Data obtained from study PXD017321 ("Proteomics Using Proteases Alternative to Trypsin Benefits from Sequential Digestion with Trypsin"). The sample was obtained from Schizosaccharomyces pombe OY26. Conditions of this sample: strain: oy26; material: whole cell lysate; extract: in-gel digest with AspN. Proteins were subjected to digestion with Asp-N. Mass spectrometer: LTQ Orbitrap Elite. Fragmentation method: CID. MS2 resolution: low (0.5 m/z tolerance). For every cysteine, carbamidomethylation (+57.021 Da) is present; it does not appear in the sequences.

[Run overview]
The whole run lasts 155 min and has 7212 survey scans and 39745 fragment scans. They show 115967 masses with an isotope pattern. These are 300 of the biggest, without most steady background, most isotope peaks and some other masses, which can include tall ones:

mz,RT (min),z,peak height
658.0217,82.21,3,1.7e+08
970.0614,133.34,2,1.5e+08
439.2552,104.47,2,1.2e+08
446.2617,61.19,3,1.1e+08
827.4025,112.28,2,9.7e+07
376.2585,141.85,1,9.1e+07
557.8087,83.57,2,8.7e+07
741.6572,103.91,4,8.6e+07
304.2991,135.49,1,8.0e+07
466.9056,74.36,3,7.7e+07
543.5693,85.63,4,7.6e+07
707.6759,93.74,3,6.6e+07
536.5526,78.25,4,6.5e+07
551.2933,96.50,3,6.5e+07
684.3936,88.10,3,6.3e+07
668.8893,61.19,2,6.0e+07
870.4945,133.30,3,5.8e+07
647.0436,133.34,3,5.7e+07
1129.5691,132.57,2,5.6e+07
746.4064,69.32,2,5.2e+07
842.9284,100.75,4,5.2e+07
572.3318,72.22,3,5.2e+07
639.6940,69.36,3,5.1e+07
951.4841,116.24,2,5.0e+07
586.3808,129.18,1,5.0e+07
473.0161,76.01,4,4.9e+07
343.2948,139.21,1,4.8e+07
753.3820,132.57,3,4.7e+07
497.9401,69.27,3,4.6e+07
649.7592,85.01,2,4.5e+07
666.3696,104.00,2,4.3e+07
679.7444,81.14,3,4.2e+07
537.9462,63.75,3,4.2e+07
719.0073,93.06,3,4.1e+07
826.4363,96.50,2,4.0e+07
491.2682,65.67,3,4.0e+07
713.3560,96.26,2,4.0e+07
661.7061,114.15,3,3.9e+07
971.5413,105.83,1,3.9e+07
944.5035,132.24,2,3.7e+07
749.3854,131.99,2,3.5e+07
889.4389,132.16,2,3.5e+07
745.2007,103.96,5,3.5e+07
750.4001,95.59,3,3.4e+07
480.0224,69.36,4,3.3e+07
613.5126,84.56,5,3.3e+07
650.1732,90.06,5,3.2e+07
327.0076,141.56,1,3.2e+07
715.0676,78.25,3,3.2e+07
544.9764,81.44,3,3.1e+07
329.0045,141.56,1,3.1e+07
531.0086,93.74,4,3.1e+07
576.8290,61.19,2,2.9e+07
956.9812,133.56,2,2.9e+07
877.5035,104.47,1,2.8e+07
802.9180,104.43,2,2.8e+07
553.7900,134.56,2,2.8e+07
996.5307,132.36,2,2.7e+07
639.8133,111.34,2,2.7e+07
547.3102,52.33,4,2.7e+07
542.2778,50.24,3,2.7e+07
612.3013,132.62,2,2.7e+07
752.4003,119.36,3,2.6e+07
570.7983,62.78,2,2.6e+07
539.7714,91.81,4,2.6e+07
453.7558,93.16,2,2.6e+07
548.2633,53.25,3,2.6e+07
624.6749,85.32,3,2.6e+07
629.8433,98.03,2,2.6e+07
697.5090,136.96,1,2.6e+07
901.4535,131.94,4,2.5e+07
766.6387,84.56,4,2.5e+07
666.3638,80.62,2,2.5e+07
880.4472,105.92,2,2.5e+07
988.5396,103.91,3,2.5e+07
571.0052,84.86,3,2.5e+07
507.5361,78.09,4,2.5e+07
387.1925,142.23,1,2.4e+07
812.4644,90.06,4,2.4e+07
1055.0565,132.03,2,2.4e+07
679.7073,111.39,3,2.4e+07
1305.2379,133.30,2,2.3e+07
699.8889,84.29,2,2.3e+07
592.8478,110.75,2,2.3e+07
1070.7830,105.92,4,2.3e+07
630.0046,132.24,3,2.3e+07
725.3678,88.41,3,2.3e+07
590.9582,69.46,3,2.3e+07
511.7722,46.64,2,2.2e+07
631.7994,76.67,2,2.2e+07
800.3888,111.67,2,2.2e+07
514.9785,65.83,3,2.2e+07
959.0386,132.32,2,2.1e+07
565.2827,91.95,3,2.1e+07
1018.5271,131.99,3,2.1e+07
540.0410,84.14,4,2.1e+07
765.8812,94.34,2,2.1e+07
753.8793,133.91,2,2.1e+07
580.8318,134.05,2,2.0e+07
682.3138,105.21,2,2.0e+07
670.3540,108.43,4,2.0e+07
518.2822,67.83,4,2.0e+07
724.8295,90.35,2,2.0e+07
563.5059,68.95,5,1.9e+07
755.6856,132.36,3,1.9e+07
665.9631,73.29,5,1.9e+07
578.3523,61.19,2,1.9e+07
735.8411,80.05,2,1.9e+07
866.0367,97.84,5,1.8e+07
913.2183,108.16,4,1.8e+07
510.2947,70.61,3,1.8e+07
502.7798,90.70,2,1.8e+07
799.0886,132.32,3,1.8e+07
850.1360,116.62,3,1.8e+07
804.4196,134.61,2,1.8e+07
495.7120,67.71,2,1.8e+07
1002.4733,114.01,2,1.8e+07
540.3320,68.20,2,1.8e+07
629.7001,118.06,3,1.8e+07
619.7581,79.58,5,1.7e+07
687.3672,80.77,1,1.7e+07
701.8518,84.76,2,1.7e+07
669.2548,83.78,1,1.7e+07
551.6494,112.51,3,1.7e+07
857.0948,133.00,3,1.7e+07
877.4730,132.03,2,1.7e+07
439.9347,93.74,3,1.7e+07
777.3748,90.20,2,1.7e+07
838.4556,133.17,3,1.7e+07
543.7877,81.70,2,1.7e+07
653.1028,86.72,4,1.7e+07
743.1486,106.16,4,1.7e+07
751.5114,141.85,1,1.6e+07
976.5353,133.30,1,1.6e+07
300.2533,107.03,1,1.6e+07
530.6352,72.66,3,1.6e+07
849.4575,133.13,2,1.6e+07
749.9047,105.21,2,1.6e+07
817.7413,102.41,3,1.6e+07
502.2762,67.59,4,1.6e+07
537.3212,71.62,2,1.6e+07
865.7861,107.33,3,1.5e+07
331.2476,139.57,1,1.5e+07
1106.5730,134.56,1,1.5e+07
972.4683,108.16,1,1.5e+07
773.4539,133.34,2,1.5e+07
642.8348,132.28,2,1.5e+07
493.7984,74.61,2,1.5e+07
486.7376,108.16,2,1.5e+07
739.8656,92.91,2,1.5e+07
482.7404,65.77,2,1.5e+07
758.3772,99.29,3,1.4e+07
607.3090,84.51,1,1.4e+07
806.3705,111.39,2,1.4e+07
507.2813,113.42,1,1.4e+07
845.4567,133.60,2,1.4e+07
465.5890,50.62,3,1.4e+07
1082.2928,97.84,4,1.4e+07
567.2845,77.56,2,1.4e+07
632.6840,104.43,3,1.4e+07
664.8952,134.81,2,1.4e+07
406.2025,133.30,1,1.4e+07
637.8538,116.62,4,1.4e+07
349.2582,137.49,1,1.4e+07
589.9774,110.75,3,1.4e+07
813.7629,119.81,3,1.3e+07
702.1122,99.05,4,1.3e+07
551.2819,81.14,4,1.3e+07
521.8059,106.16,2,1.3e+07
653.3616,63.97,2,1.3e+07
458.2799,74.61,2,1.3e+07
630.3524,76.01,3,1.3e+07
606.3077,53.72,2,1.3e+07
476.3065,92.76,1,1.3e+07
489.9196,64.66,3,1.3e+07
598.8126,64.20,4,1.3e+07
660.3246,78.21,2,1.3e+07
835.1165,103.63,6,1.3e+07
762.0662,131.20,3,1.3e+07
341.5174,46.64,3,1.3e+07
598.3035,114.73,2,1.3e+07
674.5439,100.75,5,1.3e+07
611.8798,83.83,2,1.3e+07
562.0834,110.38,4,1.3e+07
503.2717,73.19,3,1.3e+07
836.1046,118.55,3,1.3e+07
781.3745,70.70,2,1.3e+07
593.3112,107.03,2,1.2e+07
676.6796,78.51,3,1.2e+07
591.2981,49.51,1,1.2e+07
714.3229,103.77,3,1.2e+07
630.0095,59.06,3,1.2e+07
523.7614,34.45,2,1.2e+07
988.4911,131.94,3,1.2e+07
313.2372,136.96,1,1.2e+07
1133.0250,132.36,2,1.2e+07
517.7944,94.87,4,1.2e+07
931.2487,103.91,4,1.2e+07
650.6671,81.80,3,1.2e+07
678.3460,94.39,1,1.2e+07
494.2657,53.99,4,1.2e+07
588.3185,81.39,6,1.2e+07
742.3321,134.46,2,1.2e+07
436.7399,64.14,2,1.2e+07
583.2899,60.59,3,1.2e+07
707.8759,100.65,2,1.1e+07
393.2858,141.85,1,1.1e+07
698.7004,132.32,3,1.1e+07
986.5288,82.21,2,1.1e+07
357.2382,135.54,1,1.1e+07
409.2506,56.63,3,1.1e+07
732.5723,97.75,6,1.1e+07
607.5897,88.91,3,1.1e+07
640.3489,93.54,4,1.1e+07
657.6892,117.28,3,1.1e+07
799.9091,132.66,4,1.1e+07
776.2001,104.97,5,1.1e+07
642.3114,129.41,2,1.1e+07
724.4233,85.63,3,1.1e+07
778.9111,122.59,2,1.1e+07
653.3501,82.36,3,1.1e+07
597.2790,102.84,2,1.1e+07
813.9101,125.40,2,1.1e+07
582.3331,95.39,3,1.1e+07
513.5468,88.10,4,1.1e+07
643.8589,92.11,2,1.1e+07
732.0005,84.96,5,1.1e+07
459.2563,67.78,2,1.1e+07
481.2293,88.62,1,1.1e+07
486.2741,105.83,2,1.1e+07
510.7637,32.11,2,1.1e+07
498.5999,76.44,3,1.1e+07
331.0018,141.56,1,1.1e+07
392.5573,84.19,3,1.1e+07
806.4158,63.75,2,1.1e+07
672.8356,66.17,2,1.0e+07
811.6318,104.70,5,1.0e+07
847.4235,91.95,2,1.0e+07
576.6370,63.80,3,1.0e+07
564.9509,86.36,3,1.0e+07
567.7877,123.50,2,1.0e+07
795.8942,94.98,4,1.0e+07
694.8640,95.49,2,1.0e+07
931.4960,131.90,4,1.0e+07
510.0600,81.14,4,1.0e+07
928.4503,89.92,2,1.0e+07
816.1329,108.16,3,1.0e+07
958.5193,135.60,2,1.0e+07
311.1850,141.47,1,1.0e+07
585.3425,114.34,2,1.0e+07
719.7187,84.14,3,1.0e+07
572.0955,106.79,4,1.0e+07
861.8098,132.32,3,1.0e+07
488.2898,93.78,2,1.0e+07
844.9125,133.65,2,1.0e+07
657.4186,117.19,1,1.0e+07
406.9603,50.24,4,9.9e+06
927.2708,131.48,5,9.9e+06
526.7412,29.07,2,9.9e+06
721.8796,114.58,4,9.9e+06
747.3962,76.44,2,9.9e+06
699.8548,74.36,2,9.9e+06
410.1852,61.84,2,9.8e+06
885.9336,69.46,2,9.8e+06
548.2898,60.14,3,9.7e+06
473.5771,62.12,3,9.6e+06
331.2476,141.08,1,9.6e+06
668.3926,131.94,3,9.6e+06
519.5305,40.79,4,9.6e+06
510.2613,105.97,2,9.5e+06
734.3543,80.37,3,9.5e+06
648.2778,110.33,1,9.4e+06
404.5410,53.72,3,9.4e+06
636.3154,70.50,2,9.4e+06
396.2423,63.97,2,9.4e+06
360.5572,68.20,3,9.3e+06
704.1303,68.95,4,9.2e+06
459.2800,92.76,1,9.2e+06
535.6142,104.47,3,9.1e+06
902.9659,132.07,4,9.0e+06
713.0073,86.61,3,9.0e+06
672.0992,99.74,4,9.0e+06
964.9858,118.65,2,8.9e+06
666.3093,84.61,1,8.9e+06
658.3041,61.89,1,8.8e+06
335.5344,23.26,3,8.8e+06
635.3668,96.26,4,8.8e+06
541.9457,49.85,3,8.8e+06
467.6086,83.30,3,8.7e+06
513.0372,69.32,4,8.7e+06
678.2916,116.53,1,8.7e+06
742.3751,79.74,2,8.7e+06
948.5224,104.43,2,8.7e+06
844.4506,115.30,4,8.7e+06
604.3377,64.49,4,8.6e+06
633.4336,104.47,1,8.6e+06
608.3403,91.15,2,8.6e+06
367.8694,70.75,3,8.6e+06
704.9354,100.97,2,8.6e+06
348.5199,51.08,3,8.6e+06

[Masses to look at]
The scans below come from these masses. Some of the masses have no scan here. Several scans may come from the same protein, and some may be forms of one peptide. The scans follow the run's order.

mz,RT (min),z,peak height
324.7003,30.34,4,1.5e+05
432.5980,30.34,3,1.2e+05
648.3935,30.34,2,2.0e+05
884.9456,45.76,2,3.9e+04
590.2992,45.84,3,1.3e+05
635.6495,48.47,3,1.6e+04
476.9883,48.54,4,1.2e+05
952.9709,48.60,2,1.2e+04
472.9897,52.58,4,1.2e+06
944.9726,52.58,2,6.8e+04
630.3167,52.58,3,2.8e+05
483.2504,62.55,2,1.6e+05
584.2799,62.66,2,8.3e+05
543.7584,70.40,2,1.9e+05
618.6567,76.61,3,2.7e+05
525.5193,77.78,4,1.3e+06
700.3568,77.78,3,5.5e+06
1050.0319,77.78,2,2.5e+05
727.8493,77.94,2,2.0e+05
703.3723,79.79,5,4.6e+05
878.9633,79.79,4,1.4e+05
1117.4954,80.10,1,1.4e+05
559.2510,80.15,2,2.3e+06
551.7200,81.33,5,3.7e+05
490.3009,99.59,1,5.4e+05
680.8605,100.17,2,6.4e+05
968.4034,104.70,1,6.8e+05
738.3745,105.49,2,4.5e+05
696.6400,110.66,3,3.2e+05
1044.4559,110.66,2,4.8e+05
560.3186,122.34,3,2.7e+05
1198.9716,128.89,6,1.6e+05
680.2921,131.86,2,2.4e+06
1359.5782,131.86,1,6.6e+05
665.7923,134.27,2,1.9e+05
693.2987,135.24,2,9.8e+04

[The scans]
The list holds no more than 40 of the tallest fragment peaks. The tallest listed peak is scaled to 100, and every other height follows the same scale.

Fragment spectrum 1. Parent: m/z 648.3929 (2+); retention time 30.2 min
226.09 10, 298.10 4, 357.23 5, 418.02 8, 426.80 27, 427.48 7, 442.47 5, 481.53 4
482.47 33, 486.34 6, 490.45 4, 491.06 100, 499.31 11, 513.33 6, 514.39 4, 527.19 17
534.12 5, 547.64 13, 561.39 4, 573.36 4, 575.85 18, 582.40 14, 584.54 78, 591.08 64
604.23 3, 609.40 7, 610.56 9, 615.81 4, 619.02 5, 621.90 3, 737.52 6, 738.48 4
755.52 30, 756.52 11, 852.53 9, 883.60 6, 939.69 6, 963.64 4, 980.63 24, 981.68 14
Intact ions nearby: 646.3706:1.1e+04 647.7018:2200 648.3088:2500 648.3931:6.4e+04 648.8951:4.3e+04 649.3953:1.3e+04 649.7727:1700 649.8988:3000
What each peak is:
298.10 b3-18
357.23 y3
442.47 y7^2
491.06 y8^2
513.33 y4
547.64 y9^2
591.08 y10^2
609.40 y5-18
737.52 y6-18
755.52 y6
756.52 y6 M+1
883.60 y7
939.69 b8
963.64 y8-17
980.63 y8
981.68 y8 M+1
Proposed peptides: {"DSLPKKNRPLK": "99%"}
Protein: Dihydrofolate reductase (dfr1, P36591)

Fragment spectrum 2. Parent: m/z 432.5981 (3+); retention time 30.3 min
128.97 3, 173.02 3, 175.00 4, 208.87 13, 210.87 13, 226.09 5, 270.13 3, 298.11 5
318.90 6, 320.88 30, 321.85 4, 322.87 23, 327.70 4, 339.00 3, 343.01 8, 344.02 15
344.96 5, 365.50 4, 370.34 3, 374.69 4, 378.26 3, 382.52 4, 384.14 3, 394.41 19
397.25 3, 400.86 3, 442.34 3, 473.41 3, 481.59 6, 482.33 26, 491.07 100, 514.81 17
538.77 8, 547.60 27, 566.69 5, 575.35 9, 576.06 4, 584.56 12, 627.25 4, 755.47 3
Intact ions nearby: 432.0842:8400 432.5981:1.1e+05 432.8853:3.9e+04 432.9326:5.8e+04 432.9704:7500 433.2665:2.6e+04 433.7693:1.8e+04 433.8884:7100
The same neutral mass as scan 1, in a different charge state and at about the same time. The peaks in common include that scan's y6, y7^2, y8^2 and y9^2.
What each peak is:
175.00 a2
298.11 b3-18
394.41 y10^3
442.34 y7^2
491.07 y8^2
547.60 y9^2
575.35 b10^2
627.25 y5
755.47 y6
Proposed peptides: {"DSLPKKNRPLK": "99%"}
Protein: Dihydrofolate reductase (dfr1, P36591)

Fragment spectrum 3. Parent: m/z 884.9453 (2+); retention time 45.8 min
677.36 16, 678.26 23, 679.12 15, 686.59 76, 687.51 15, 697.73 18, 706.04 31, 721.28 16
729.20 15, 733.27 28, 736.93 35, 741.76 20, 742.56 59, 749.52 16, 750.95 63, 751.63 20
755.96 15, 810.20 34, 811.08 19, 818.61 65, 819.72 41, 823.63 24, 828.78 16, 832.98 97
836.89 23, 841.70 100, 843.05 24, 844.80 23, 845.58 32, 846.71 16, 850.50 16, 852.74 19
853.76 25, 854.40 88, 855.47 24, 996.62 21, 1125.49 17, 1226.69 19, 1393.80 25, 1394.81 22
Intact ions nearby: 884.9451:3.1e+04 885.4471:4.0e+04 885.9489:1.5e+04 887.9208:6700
What each peak is:
686.59 b13^2
706.04 y12^2
749.52 y13^2
750.95 b14^2
1125.49 b11-17
1226.69 y10
1393.80 y12-17
1394.81 y12-17 M+1
Proposed peptides: {"[Acetyl]-ASASPSSSRRLTKEYS": "90%"}
Protein: Ubiquitin-conjugating enzyme E2 14 (ubc14, Q9UTN8)

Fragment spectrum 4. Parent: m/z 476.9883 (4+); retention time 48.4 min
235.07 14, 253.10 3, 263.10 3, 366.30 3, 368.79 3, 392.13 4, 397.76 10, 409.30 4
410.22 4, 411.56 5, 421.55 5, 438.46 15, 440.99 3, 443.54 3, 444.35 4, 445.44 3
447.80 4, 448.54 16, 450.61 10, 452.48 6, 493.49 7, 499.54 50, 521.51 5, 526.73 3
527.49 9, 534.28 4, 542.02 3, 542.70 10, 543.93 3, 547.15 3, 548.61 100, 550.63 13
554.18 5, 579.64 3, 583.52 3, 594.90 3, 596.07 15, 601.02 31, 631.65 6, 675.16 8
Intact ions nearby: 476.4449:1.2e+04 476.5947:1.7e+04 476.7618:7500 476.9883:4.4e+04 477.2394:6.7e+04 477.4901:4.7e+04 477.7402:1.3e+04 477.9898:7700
What each peak is:
235.07 a2
263.10 b2
397.76 y10^3
409.30 y3
450.61 y12^3
499.54 y13^3 or b13^3
548.61 y14^3
596.07 y10^2
675.16 y12^2
Proposed peptides: {"DFM[Oxidation]FSAPTKEPTKHPR": "99%"}
Protein: Dihydrofolate reductase (dfr1, P36591)

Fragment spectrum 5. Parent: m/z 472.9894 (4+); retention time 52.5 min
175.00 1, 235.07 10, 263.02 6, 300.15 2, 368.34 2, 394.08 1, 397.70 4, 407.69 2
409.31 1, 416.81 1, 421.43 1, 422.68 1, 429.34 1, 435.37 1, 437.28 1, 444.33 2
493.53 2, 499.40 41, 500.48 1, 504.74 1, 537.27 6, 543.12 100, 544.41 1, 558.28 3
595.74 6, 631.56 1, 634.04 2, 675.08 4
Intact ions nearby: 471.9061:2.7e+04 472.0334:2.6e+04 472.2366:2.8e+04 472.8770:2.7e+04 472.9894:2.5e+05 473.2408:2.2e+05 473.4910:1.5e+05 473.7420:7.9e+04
Against scan 4, the neutral mass is about 16.00 Da lighter. Shared peaks include scan 4's b2, y10^2, y10^3 and y12^2. Shifted by that mass, divided by the ion's charge: scan 4's y14^3 to 543.12.
What each peak is:
235.07 a2
263.02 b2
368.34 y6^2
397.70 y10^3
499.40 y13^3
537.27 y4
543.12 y14^3
595.74 y10^2
675.08 y12^2
Proposed peptides: {"DFMFSAPTKEPTKHPR": "99%"}
Protein: Dihydrofolate reductase (dfr1, P36591)

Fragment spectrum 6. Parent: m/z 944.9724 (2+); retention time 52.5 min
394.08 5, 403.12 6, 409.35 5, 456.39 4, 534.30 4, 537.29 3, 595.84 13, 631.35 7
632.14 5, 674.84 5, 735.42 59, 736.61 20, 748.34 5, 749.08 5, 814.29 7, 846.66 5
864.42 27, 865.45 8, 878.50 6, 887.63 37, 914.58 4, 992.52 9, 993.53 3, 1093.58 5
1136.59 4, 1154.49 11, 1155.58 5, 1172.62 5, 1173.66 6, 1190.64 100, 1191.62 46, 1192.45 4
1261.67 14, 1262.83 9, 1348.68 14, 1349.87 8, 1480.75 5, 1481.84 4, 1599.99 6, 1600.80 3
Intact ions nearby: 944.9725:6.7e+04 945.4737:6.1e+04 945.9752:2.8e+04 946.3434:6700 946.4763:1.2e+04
The same neutral mass as scan 5, at another charge and at about the same time. Recurring here: scan 5's y4, y10^2 and y12^2.
What each peak is:
394.08 b3
409.35 y3
537.29 y4
595.84 y10^2
631.35 y11^2
674.84 y12^2
735.42 y6
736.61 y6 M+1
748.34 y13^2
864.42 y7
865.45 y7 M+1
878.50 y15-18^2
887.63 y15^2
992.52 y8
993.53 y8 M+1
1093.58 y9
1136.59 b10-18
1154.49 b10
1155.58 b10 M+1
1172.62 y10-18
1173.66 y10-17
1190.64 y10
1191.62 y10 M+1
1261.67 y11
1262.83 y11 M+1
1348.68 y12
1349.87 y12 M+1
1480.75 b13
1481.84 b13 M+1
Proposed peptides: {"DFMFSAPTKEPTKHPR": "99%"}
Protein: Dihydrofolate reductase (dfr1, P36591)

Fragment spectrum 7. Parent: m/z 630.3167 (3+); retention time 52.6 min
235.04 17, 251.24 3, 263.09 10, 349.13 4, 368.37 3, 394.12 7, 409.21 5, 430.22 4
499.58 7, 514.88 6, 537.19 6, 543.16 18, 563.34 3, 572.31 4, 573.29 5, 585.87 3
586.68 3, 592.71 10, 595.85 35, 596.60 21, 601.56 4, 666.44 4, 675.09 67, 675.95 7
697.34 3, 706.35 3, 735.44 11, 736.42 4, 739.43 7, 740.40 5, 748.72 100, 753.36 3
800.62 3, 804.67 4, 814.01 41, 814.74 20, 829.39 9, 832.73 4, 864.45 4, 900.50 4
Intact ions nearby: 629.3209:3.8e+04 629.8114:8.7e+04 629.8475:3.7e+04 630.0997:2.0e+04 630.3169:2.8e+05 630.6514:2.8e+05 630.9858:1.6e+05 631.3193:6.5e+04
Same neutral mass as scan 5, in a different charge state and at about the same time. Shared peaks include scan 5's b2, y10^2, y12^2 and y14^3.
What each peak is:
235.04 a2
263.09 b2
394.12 b3
409.21 y3
543.16 y14^3
595.85 y10^2
675.09 y12^2
735.44 y6
736.42 y6 M+1
748.72 y13^2
814.01 y14^2
864.45 y7
Proposed peptides: {"DFMFSAPTKEPTKHPR": "99%"}
Protein: Dihydrofolate reductase (dfr1, P36591)

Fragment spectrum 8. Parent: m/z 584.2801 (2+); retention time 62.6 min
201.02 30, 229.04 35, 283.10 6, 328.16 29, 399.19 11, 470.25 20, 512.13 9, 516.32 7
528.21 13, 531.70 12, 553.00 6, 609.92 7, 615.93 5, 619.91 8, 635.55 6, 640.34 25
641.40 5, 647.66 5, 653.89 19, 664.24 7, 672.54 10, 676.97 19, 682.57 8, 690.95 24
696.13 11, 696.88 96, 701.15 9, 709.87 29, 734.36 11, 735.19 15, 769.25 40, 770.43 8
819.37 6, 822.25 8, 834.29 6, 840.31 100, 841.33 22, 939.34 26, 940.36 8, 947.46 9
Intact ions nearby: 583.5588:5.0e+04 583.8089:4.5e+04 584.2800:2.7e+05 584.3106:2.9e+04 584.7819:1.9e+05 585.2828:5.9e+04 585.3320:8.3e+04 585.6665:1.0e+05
What each peak is:
201.02 a2
229.04 b2
328.16 b3
399.19 b4
470.25 y9^2
512.13 y5
528.21 b5
531.70 b10^2
640.34 y6
641.40 y6 M+1
769.25 y7
770.43 y7 M+1
819.37 b7
822.25 y8-18
840.31 y8
841.33 y8 M+1
939.34 y9
940.36 y9 M+1
947.46 b9
Proposed peptides: {"DLVAEKYGADS": "99%"}
Protein: Dihydrofolate reductase (dfr1, P36591)

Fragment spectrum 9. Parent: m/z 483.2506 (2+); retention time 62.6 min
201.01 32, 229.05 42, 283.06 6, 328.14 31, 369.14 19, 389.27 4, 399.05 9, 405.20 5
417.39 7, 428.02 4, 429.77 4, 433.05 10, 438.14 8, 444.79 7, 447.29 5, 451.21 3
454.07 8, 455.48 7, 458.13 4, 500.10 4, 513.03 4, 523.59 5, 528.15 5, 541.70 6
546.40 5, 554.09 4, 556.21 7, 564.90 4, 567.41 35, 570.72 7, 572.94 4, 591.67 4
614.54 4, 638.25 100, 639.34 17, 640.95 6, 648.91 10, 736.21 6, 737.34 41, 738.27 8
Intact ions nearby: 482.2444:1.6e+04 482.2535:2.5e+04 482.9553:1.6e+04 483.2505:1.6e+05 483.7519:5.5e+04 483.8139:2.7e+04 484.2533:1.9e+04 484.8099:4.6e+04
Relative to scan 8, the neutral mass is about 202.06 Da lighter. Shared peaks include that scan's b2, b3, b4 and b5. Shifted by that mass, divided by the ion's charge: that scan's y6 to 438.14 (y4 here), y7 to 567.41 (y5 here), y8 to 638.25 (y6 here), y9 to 737.34 (y7 here), y9^2 to 369.14 (y7^2 here).
What each peak is:
201.01 a2
229.05 b2
328.14 b3
369.14 y7^2
399.05 b4
438.14 y4
528.15 b5
567.41 y5
638.25 y6
639.34 y6 M+1
737.34 y7
738.27 y7 M+1
Proposed peptides: {"DLVAEKYGA": "99%"}
Protein: Dihydrofolate reductase (dfr1, P36591)

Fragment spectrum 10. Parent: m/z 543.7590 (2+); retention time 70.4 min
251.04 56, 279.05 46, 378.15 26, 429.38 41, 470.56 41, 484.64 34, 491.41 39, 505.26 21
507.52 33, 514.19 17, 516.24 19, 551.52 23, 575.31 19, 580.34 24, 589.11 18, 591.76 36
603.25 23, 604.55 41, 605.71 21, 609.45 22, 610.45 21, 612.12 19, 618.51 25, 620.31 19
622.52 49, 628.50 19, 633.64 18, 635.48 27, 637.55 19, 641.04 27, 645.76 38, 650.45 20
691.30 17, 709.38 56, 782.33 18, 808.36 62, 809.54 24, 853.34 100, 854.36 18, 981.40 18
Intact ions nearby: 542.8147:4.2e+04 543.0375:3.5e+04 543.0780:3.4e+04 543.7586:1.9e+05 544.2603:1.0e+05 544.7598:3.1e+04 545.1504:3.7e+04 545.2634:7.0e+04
What each peak is:
251.04 a2
279.05 b2
378.15 b3
491.41 b8^2
580.34 y5
691.30 y6-18
709.38 y6
782.33 b6
808.36 y7
809.54 y7 M+1
853.34 b7
854.36 b7 M+1
981.40 b8
Proposed peptides: {"DYVEQFAKS": "99%"}
Protein: Ubiquitin-conjugating enzyme E2 14 (ubc14, Q9UTN8)

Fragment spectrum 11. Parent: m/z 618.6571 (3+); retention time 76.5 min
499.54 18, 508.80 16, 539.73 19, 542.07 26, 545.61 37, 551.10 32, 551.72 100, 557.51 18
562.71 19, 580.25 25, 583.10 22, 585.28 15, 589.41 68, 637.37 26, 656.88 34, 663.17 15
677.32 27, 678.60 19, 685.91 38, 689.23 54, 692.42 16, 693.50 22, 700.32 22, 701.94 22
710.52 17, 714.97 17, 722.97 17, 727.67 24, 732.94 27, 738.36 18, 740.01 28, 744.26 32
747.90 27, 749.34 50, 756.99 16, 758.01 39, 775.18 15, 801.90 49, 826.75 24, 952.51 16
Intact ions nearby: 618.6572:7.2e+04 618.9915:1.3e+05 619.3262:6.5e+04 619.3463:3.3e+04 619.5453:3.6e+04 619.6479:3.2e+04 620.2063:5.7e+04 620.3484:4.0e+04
What each peak is:
589.41 y11^2
637.37 y6
677.32 b5
738.36 y7
758.01 b13^2
801.90 y14^2
826.75 b14^2
952.51 y9
Proposed peptides: {"DHFYNPKLTTPSLHIA": "99%"}
Protein: Dihydrofolate reductase (dfr1, P36591)

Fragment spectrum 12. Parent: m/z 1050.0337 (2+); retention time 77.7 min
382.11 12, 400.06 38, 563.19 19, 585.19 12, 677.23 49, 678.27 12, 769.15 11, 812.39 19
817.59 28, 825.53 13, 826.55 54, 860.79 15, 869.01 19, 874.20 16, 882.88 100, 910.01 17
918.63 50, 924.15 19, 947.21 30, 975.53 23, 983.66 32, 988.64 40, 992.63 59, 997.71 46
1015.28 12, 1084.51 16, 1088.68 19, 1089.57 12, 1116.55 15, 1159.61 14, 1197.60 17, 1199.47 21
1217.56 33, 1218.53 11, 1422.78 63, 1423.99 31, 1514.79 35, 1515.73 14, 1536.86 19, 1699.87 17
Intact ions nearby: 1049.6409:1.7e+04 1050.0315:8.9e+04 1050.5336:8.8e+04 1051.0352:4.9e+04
Compared with scan 11, this peptide measures about 245.10 Da heavier. Recurring here: scan 11's b5 and b14^2. Moved by the same mass, divided by the ion's charge: scan 11's y9 to 1197.60 (y12 here), y14^2 to 924.15 (y17^2 here).
What each peak is:
382.11 b3-18
400.06 b3
563.19 b4
585.19 y6
677.23 b5
678.27 b5 M+1
769.15 y15^2
826.55 b14^2
882.88 b15^2
918.63 b16^2
924.15 y17^2
947.21 b17^2
983.66 y10 or y18-18^2
992.63 y18^2
997.71 b18^2
1015.28 b8
1084.51 y11
1116.55 b9
1197.60 y12
1199.47 b10-18
1217.56 b10
1218.53 b10 M+1
1422.78 y14
1514.79 b13
1515.73 b13 M+1
1536.86 y15
1699.87 y16
Proposed peptides: {"DHFYNPKLTTPSLHIAGTS": "99%"}
Protein: Dihydrofolate reductase (dfr1, P36591)

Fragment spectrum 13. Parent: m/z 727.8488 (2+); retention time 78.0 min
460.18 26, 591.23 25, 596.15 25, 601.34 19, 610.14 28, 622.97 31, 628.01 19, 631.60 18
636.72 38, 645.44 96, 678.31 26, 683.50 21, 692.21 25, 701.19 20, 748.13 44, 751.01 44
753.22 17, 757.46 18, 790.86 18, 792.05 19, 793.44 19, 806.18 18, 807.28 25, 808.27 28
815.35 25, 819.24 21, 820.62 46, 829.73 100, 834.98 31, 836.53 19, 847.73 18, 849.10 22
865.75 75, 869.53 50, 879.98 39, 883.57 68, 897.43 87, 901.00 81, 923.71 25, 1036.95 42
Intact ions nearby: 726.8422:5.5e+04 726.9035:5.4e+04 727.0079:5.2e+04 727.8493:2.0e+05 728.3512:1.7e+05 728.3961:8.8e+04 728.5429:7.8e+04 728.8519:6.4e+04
What each peak is: no assignments
Proposed peptides: no peptide assigned

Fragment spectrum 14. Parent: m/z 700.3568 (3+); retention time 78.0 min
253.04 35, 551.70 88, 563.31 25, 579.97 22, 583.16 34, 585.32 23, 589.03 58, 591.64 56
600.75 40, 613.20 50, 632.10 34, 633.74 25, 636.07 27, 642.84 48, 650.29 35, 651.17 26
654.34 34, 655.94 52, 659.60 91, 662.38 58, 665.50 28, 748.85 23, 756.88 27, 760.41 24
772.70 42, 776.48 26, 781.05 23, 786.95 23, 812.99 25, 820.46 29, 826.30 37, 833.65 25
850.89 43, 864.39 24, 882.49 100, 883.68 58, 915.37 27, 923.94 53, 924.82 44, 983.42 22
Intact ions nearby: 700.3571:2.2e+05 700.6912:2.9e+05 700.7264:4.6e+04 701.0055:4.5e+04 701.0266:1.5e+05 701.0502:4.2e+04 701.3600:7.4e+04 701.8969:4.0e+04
The same neutral mass as scan 12, in a different charge state and at about the same time. Shared peaks include that scan's b4, b14^2, y6 and y17^2.
What each peak is:
253.04 b2
563.31 b4
585.32 y6
589.03 b15^3
662.38 y18^3
665.50 b18^3
748.85 b13-18^2
826.30 b14^2
850.89 y16^2
882.49 y9
883.68 y9 M+1
923.94 y17^2
983.42 y10
Proposed peptides: {"DHFYNPKLTTPSLHIAGTS": "90%"}
Protein: Dihydrofolate reductase (dfr1, P36591)

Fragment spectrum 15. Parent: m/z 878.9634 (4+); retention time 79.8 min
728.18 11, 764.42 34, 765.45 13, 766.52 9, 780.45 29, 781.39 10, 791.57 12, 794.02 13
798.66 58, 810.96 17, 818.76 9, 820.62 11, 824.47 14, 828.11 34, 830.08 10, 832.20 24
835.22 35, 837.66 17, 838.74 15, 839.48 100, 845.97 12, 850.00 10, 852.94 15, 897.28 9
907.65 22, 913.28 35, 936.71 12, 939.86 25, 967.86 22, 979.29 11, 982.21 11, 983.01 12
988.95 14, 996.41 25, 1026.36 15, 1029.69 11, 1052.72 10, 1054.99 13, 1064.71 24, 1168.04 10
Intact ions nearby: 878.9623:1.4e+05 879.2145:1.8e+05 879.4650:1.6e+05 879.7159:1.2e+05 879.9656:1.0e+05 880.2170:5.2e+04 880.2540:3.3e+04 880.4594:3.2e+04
What each peak is:
780.45 b13^2
824.47 b7
837.66 b14^2
Proposed peptides: {"DRINIVITRNSNYNFGLTKKEKMPENLYAA": "90%"}
Protein: Dihydrofolate reductase (dfr1, P36591)

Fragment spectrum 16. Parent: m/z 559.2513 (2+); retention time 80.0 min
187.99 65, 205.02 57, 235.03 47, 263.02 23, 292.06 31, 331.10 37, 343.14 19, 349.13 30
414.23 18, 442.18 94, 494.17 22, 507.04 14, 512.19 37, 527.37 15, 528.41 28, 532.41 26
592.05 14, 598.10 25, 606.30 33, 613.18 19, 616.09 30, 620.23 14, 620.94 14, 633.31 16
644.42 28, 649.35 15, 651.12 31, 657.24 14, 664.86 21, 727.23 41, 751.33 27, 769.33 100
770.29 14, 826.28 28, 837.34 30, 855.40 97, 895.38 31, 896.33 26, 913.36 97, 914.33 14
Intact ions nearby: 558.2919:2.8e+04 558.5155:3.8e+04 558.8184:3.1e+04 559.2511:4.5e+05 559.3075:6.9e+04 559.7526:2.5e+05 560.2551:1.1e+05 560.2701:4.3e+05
What each peak is:
205.02 y1
235.03 a2
263.02 b2
292.06 y2
349.13 y3
494.17 y4-18
512.19 y4
606.30 b5
613.18 y5
727.23 y6
751.33 b6-18
769.33 b6
770.29 b6 M+1
826.28 b7
855.40 y7
895.38 b8-18
913.36 b8
914.33 b8 M+1
Proposed peptides: {"DFKNTYGSW": "99%"}
Protein: Dihydrofolate reductase (dfr1, P36591)

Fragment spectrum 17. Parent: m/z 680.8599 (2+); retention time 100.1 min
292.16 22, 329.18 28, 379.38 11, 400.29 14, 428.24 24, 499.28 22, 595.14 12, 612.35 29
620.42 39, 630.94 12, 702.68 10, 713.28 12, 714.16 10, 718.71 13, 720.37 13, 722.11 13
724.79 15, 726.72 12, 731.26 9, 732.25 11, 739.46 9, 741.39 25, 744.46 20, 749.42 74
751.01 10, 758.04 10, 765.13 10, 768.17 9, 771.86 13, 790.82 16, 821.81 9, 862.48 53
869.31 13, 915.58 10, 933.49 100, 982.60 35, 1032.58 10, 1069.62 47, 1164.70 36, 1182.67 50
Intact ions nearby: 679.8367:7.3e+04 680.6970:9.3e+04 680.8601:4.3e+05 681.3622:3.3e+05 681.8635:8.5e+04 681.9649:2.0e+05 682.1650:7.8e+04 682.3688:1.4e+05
What each peak is:
292.16 y2
329.18 b3
400.29 a4
428.24 b4
499.28 b5
612.35 b6
620.42 y5
741.39 b7
749.42 y6
862.48 y7
933.49 y8
982.60 b9
1032.58 y9
1069.62 b10
1164.70 b11-18
1182.67 b11
Proposed peptides: {"DVNVALEKLSIC": "99%"}
Protein: Dihydrofolate reductase (dfr1, P36591)

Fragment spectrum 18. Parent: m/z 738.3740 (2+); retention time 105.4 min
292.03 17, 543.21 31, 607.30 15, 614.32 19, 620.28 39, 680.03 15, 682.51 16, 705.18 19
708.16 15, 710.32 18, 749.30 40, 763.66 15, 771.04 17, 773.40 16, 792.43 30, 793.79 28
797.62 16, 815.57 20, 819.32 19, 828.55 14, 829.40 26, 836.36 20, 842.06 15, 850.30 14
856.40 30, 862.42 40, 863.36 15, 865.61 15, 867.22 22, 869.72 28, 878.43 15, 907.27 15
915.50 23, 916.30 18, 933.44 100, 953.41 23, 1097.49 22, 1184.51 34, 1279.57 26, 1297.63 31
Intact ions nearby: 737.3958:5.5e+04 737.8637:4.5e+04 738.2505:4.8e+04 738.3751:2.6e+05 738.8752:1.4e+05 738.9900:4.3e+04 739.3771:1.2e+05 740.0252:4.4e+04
Against scan 17, the neutral mass is about 115.03 Da heavier. The peaks in common include scan 17's y2, y5, y6, y7 and y8. Moved by the same mass: that scan's b4 to 543.21 (b5 here), b7 to 856.40 (b8 here), b9 to 1097.49 (b10 here), b10 to 1184.51 (b11 here), b11 to 1297.63 (b12 here).
What each peak is:
292.03 y2
543.21 b5
614.32 b6 or y11-18^2
620.28 y5
710.32 b7-17
749.30 y6
856.40 b8
862.42 y7
863.36 y7 M+1
915.50 y8-18
933.44 y8
1097.49 b10
1184.51 b11
1279.57 b12-18
1297.63 b12
Proposed peptides: {"DDVNVALEKLSIC": "99%"}
Protein: Dihydrofolate reductase (dfr1, P36591)

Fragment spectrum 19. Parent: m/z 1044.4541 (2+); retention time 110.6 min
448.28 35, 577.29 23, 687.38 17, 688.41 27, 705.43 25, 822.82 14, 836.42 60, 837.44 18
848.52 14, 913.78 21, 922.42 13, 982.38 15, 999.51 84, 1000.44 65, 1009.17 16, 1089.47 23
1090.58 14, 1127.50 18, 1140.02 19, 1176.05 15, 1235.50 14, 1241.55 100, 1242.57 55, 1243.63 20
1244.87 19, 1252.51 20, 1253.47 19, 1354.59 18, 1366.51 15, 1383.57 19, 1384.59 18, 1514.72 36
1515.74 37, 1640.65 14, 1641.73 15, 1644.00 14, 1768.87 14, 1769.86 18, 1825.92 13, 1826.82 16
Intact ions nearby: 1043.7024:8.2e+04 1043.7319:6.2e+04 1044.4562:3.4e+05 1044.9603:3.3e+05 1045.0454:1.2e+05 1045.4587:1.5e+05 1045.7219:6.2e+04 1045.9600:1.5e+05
What each peak is:
448.28 y4
577.29 y5
687.38 y6-18
688.41 y6-17
705.43 y6
836.42 y7
837.44 y7 M+1
922.42 y15^2
982.38 y8-17
999.51 y8
1000.44 y8 M+1
1089.47 b9
1090.58 b9 M+1
1127.50 y9
1235.50 b10-17
1241.55 y10
1242.57 y10 M+1
1252.51 b10
1253.47 b10 M+1
1354.59 y11
1366.51 b11-17
1383.57 b11
1384.59 b11 M+1
1514.72 y12
1515.74 y12 M+1
1640.65 b13
1641.73 b13 M+1
1768.87 b14
1769.86 b14 M+1
1825.92 b15 or y15-18
Proposed peptides: {"DESLECINQYMQEKGPF": "99%"}
Protein: Dihydrofolate reductase (dfr1, P36591)

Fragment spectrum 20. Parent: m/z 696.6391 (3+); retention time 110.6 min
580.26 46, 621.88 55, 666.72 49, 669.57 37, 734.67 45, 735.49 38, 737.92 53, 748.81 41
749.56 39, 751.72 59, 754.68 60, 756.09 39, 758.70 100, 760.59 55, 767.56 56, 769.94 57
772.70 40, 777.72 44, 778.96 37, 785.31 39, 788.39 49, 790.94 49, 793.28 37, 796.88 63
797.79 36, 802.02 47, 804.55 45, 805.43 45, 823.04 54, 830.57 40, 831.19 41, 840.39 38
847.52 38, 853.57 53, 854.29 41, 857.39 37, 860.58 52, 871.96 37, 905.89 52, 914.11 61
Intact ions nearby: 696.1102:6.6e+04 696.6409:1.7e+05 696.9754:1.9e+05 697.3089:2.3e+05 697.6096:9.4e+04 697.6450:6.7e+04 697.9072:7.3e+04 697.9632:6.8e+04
What each peak is: no assignments
Proposed peptides: {"DESLECINQYMQEKGPF": "60%"}
Protein: Dihydrofolate reductase (dfr1, P36591), if the peptide is right

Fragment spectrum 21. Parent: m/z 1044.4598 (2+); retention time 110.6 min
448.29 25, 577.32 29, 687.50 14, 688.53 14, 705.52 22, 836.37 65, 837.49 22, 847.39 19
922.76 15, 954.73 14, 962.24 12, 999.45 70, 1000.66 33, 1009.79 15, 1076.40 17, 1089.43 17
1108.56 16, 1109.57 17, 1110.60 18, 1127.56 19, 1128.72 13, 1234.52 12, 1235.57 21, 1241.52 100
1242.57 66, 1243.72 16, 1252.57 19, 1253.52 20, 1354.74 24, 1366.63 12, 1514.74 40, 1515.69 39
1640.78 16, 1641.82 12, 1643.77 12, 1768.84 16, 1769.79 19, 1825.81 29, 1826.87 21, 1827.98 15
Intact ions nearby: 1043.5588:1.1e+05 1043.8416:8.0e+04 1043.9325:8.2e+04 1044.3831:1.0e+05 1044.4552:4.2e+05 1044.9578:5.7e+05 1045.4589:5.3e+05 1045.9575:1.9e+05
Same precursor as scan 19 and at about the same time. Recurring here: scan 19's y6, y7, y8, y9, y10, y11, y12 and y15^2.
What each peak is:
448.29 y4
577.32 y5
705.52 y6
836.37 y7
837.49 y7 M+1
847.39 b7
922.76 y15^2
962.24 b16^2
999.45 y8
1089.43 b9
1109.57 y9-18
1110.60 y9-17
1127.56 y9
1128.72 y9 M+1
1234.52 b10-18
1235.57 b10-17
1241.52 y10
1242.57 y10 M+1
1252.57 b10
1354.74 y11
1366.63 b11-17
1514.74 y12
1515.69 y12 M+1
1640.78 b13
1641.82 b13 M+1
1643.77 y13
1768.84 b14
1769.79 b14 M+1
1825.81 b15
Proposed peptides: {"DESLECINQYMQEKGPF": "99%"}
Protein: Dihydrofolate reductase (dfr1, P36591)

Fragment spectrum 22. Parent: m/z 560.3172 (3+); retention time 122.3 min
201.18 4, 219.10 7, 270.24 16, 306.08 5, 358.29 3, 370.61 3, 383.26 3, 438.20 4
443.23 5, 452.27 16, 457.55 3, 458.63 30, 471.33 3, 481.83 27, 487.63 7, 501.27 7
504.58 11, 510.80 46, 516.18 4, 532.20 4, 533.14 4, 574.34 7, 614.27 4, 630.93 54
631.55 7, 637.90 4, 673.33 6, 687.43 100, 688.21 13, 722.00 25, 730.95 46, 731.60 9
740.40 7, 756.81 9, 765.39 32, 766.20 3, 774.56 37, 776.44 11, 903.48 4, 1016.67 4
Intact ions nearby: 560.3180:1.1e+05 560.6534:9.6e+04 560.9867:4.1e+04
What each peak is:
201.18 y2-18
219.10 y2
306.08 y3
443.23 b7-18^2
452.27 b7^2
532.20 y5
574.34 b9^2
630.93 b10^2
687.43 b11^2
722.00 b12-18^2
730.95 b12^2
740.40 b6
774.56 y13-18^2
776.44 y7
903.48 b7
Proposed peptides: {"IEQKIQYPFLLSLS": "55%", "DKGKFEVVPFLLSSL": "35%"}

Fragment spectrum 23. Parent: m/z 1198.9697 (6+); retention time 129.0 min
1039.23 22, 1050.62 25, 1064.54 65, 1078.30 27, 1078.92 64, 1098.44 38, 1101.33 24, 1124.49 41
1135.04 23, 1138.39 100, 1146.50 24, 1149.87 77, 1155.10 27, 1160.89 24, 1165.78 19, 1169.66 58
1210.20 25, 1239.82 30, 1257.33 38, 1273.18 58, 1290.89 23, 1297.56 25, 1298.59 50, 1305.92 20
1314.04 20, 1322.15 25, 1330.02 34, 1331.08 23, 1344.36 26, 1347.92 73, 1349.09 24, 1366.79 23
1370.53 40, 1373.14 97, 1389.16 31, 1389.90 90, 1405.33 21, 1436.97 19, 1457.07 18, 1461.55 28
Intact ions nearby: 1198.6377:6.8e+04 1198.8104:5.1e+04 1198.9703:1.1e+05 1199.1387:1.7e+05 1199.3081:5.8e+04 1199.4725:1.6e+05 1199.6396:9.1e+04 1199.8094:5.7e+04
What each peak is: no assignments
Proposed peptides: no confident match

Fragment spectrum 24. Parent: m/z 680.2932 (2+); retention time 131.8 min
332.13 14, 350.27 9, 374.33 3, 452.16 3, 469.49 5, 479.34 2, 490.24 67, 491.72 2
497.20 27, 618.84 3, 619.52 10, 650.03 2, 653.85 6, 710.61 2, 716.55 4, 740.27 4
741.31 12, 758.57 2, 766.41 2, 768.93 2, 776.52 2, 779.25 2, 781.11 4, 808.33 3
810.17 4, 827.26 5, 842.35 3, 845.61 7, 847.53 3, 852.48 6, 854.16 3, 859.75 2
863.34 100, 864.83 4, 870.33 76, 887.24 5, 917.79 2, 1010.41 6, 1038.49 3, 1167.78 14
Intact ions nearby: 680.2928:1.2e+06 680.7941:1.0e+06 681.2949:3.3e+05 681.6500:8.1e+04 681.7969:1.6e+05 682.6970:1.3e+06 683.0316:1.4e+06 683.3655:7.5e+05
What each peak is:
332.13 b3-18
350.27 b3
479.34 b4-18
490.24 y5
497.20 b4
741.31 b6
766.41 y7
842.35 a7
852.48 b7-18
863.34 y8
870.33 b7
1010.41 y9
1038.49 b9
Proposed peptides: {"DSFFPFEPAESS": "99%"}
Protein: Dihydrofolate reductase (dfr1, P36591)

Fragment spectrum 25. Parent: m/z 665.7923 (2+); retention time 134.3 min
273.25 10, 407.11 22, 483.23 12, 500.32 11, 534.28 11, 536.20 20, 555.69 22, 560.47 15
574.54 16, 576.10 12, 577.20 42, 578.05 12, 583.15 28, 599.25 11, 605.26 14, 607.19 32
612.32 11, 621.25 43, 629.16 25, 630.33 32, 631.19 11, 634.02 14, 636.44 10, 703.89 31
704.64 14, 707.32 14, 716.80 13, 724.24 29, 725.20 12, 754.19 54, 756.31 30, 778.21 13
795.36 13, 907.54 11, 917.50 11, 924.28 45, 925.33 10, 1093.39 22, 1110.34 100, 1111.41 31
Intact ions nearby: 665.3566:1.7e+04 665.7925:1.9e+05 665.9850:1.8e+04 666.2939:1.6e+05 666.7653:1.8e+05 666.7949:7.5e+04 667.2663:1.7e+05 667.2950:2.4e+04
What each peak is:
407.11 y3
536.20 y4
577.20 b5
578.05 b5 M+1
607.19 y5
707.32 b6-17
724.24 b6
725.20 b6 M+1
754.19 y6
778.21 b7-17
795.36 b7
924.28 b8
925.33 b8 M+1
1093.39 b9-17
1110.34 b9
1111.41 b9 M+1
Proposed peptides: {"DLANYFAEWMA": "99%"}
Protein: Choline kinase (SPAC13G7.12c, Q10276)

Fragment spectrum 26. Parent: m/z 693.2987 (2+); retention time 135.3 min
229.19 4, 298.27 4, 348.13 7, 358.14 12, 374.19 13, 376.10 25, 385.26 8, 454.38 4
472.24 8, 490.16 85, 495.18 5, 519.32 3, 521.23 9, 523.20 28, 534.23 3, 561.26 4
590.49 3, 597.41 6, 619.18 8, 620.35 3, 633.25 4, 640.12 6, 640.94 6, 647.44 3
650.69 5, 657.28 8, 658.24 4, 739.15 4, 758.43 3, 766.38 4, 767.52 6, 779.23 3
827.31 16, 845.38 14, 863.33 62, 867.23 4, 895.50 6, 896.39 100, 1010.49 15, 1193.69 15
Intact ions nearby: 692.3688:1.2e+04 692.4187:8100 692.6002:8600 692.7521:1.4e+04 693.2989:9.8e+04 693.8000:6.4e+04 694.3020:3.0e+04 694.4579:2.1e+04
Relative to scan 24, this peptide measures about 26.01 Da heavier. Shared peaks include scan 24's y5, y7, y8 and y9. Moved by the same mass: scan 24's b3 to 376.10, b4 to 523.20, b7 to 896.39.
What each peak is:
229.19 b2
348.13 a3
358.14 b3-18
376.10 b3
472.24 y5-18
490.16 y5
495.18 a4
523.20 b4
619.18 y6
766.38 y7
845.38 y8-18
863.33 y8
896.39 b7
1010.49 y9
1193.69 b10
Proposed peptides: {"[Delta:H(2)C(2)]-DSFFPFEPAESS": "85%"}
Protein: Dihydrofolate reductase (dfr1, P36591)

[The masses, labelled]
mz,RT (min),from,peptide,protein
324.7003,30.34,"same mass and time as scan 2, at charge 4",DSLPKKNRPLK,dfr1
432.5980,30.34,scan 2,DSLPKKNRPLK,dfr1
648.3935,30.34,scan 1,DSLPKKNRPLK,dfr1
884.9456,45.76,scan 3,[Acetyl]-ASASPSSSRRLTKEYS,ubc14
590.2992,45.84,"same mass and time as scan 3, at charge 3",[Acetyl]-ASASPSSSRRLTKEYS,ubc14
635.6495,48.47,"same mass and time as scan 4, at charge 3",DFM[Oxidation]FSAPTKEPTKHPR,dfr1
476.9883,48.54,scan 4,DFM[Oxidation]FSAPTKEPTKHPR,dfr1
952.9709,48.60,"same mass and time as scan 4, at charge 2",DFM[Oxidation]FSAPTKEPTKHPR,dfr1
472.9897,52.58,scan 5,DFMFSAPTKEPTKHPR,dfr1
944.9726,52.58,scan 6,DFMFSAPTKEPTKHPR,dfr1
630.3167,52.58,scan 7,DFMFSAPTKEPTKHPR,dfr1
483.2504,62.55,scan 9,DLVAEKYGA,dfr1
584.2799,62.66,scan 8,DLVAEKYGADS,dfr1
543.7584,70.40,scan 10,DYVEQFAKS,ubc14
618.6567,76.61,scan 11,DHFYNPKLTTPSLHIA,dfr1
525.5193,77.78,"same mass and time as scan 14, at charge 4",DHFYNPKLTTPSLHIAGTS,dfr1
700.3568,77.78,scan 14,DHFYNPKLTTPSLHIAGTS,dfr1
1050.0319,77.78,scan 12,DHFYNPKLTTPSLHIAGTS,dfr1
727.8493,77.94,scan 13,unassigned,-
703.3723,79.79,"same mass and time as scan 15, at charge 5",DRINIVITRNSNYNFGLTKKEKMPENLYAA,dfr1
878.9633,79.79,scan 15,DRINIVITRNSNYNFGLTKKEKMPENLYAA,dfr1
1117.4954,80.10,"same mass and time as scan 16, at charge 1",DFKNTYGSW,dfr1
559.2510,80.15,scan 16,DFKNTYGSW,dfr1
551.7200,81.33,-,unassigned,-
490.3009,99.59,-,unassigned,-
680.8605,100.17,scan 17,DVNVALEKLSIC,dfr1
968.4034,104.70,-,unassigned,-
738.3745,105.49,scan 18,DDVNVALEKLSIC,dfr1
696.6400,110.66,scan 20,DESLECINQYMQEKGPF (uncertain),"dfr1, if the peptide is right"
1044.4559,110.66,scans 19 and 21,DESLECINQYMQEKGPF,dfr1
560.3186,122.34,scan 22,IEQKIQYPFLLSLS (uncertain),-
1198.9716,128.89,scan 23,unassigned,-
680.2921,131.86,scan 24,DSFFPFEPAESS,dfr1
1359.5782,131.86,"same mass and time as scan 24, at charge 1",DSFFPFEPAESS,dfr1
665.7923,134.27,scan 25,DLANYFAEWMA,SPAC13G7.12c
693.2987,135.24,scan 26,[Delta:H(2)C(2)]-DSFFPFEPAESS,dfr1

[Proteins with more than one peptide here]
- Scans 1, 2, 4, 5, 6, 7, 8, 9, 11, 12, 14, 15, 16, 17, 18, 19, 21, 24 and 26: 12 peptides of Dihydrofolate reductase (dfr1, P36591). These scans cover residues 80-105, 157-175, 217-232, 296-336, 344-354, 394-405 and 449-461 of its 461 residues. Scan 20 may belong here too.
- Scans 3 and 10: 2 peptides of Ubiquitin-conjugating enzyme E2 14 (ubc14, Q9UTN8). These scans cover residues 2-17 and 147-155 of its 155 residues.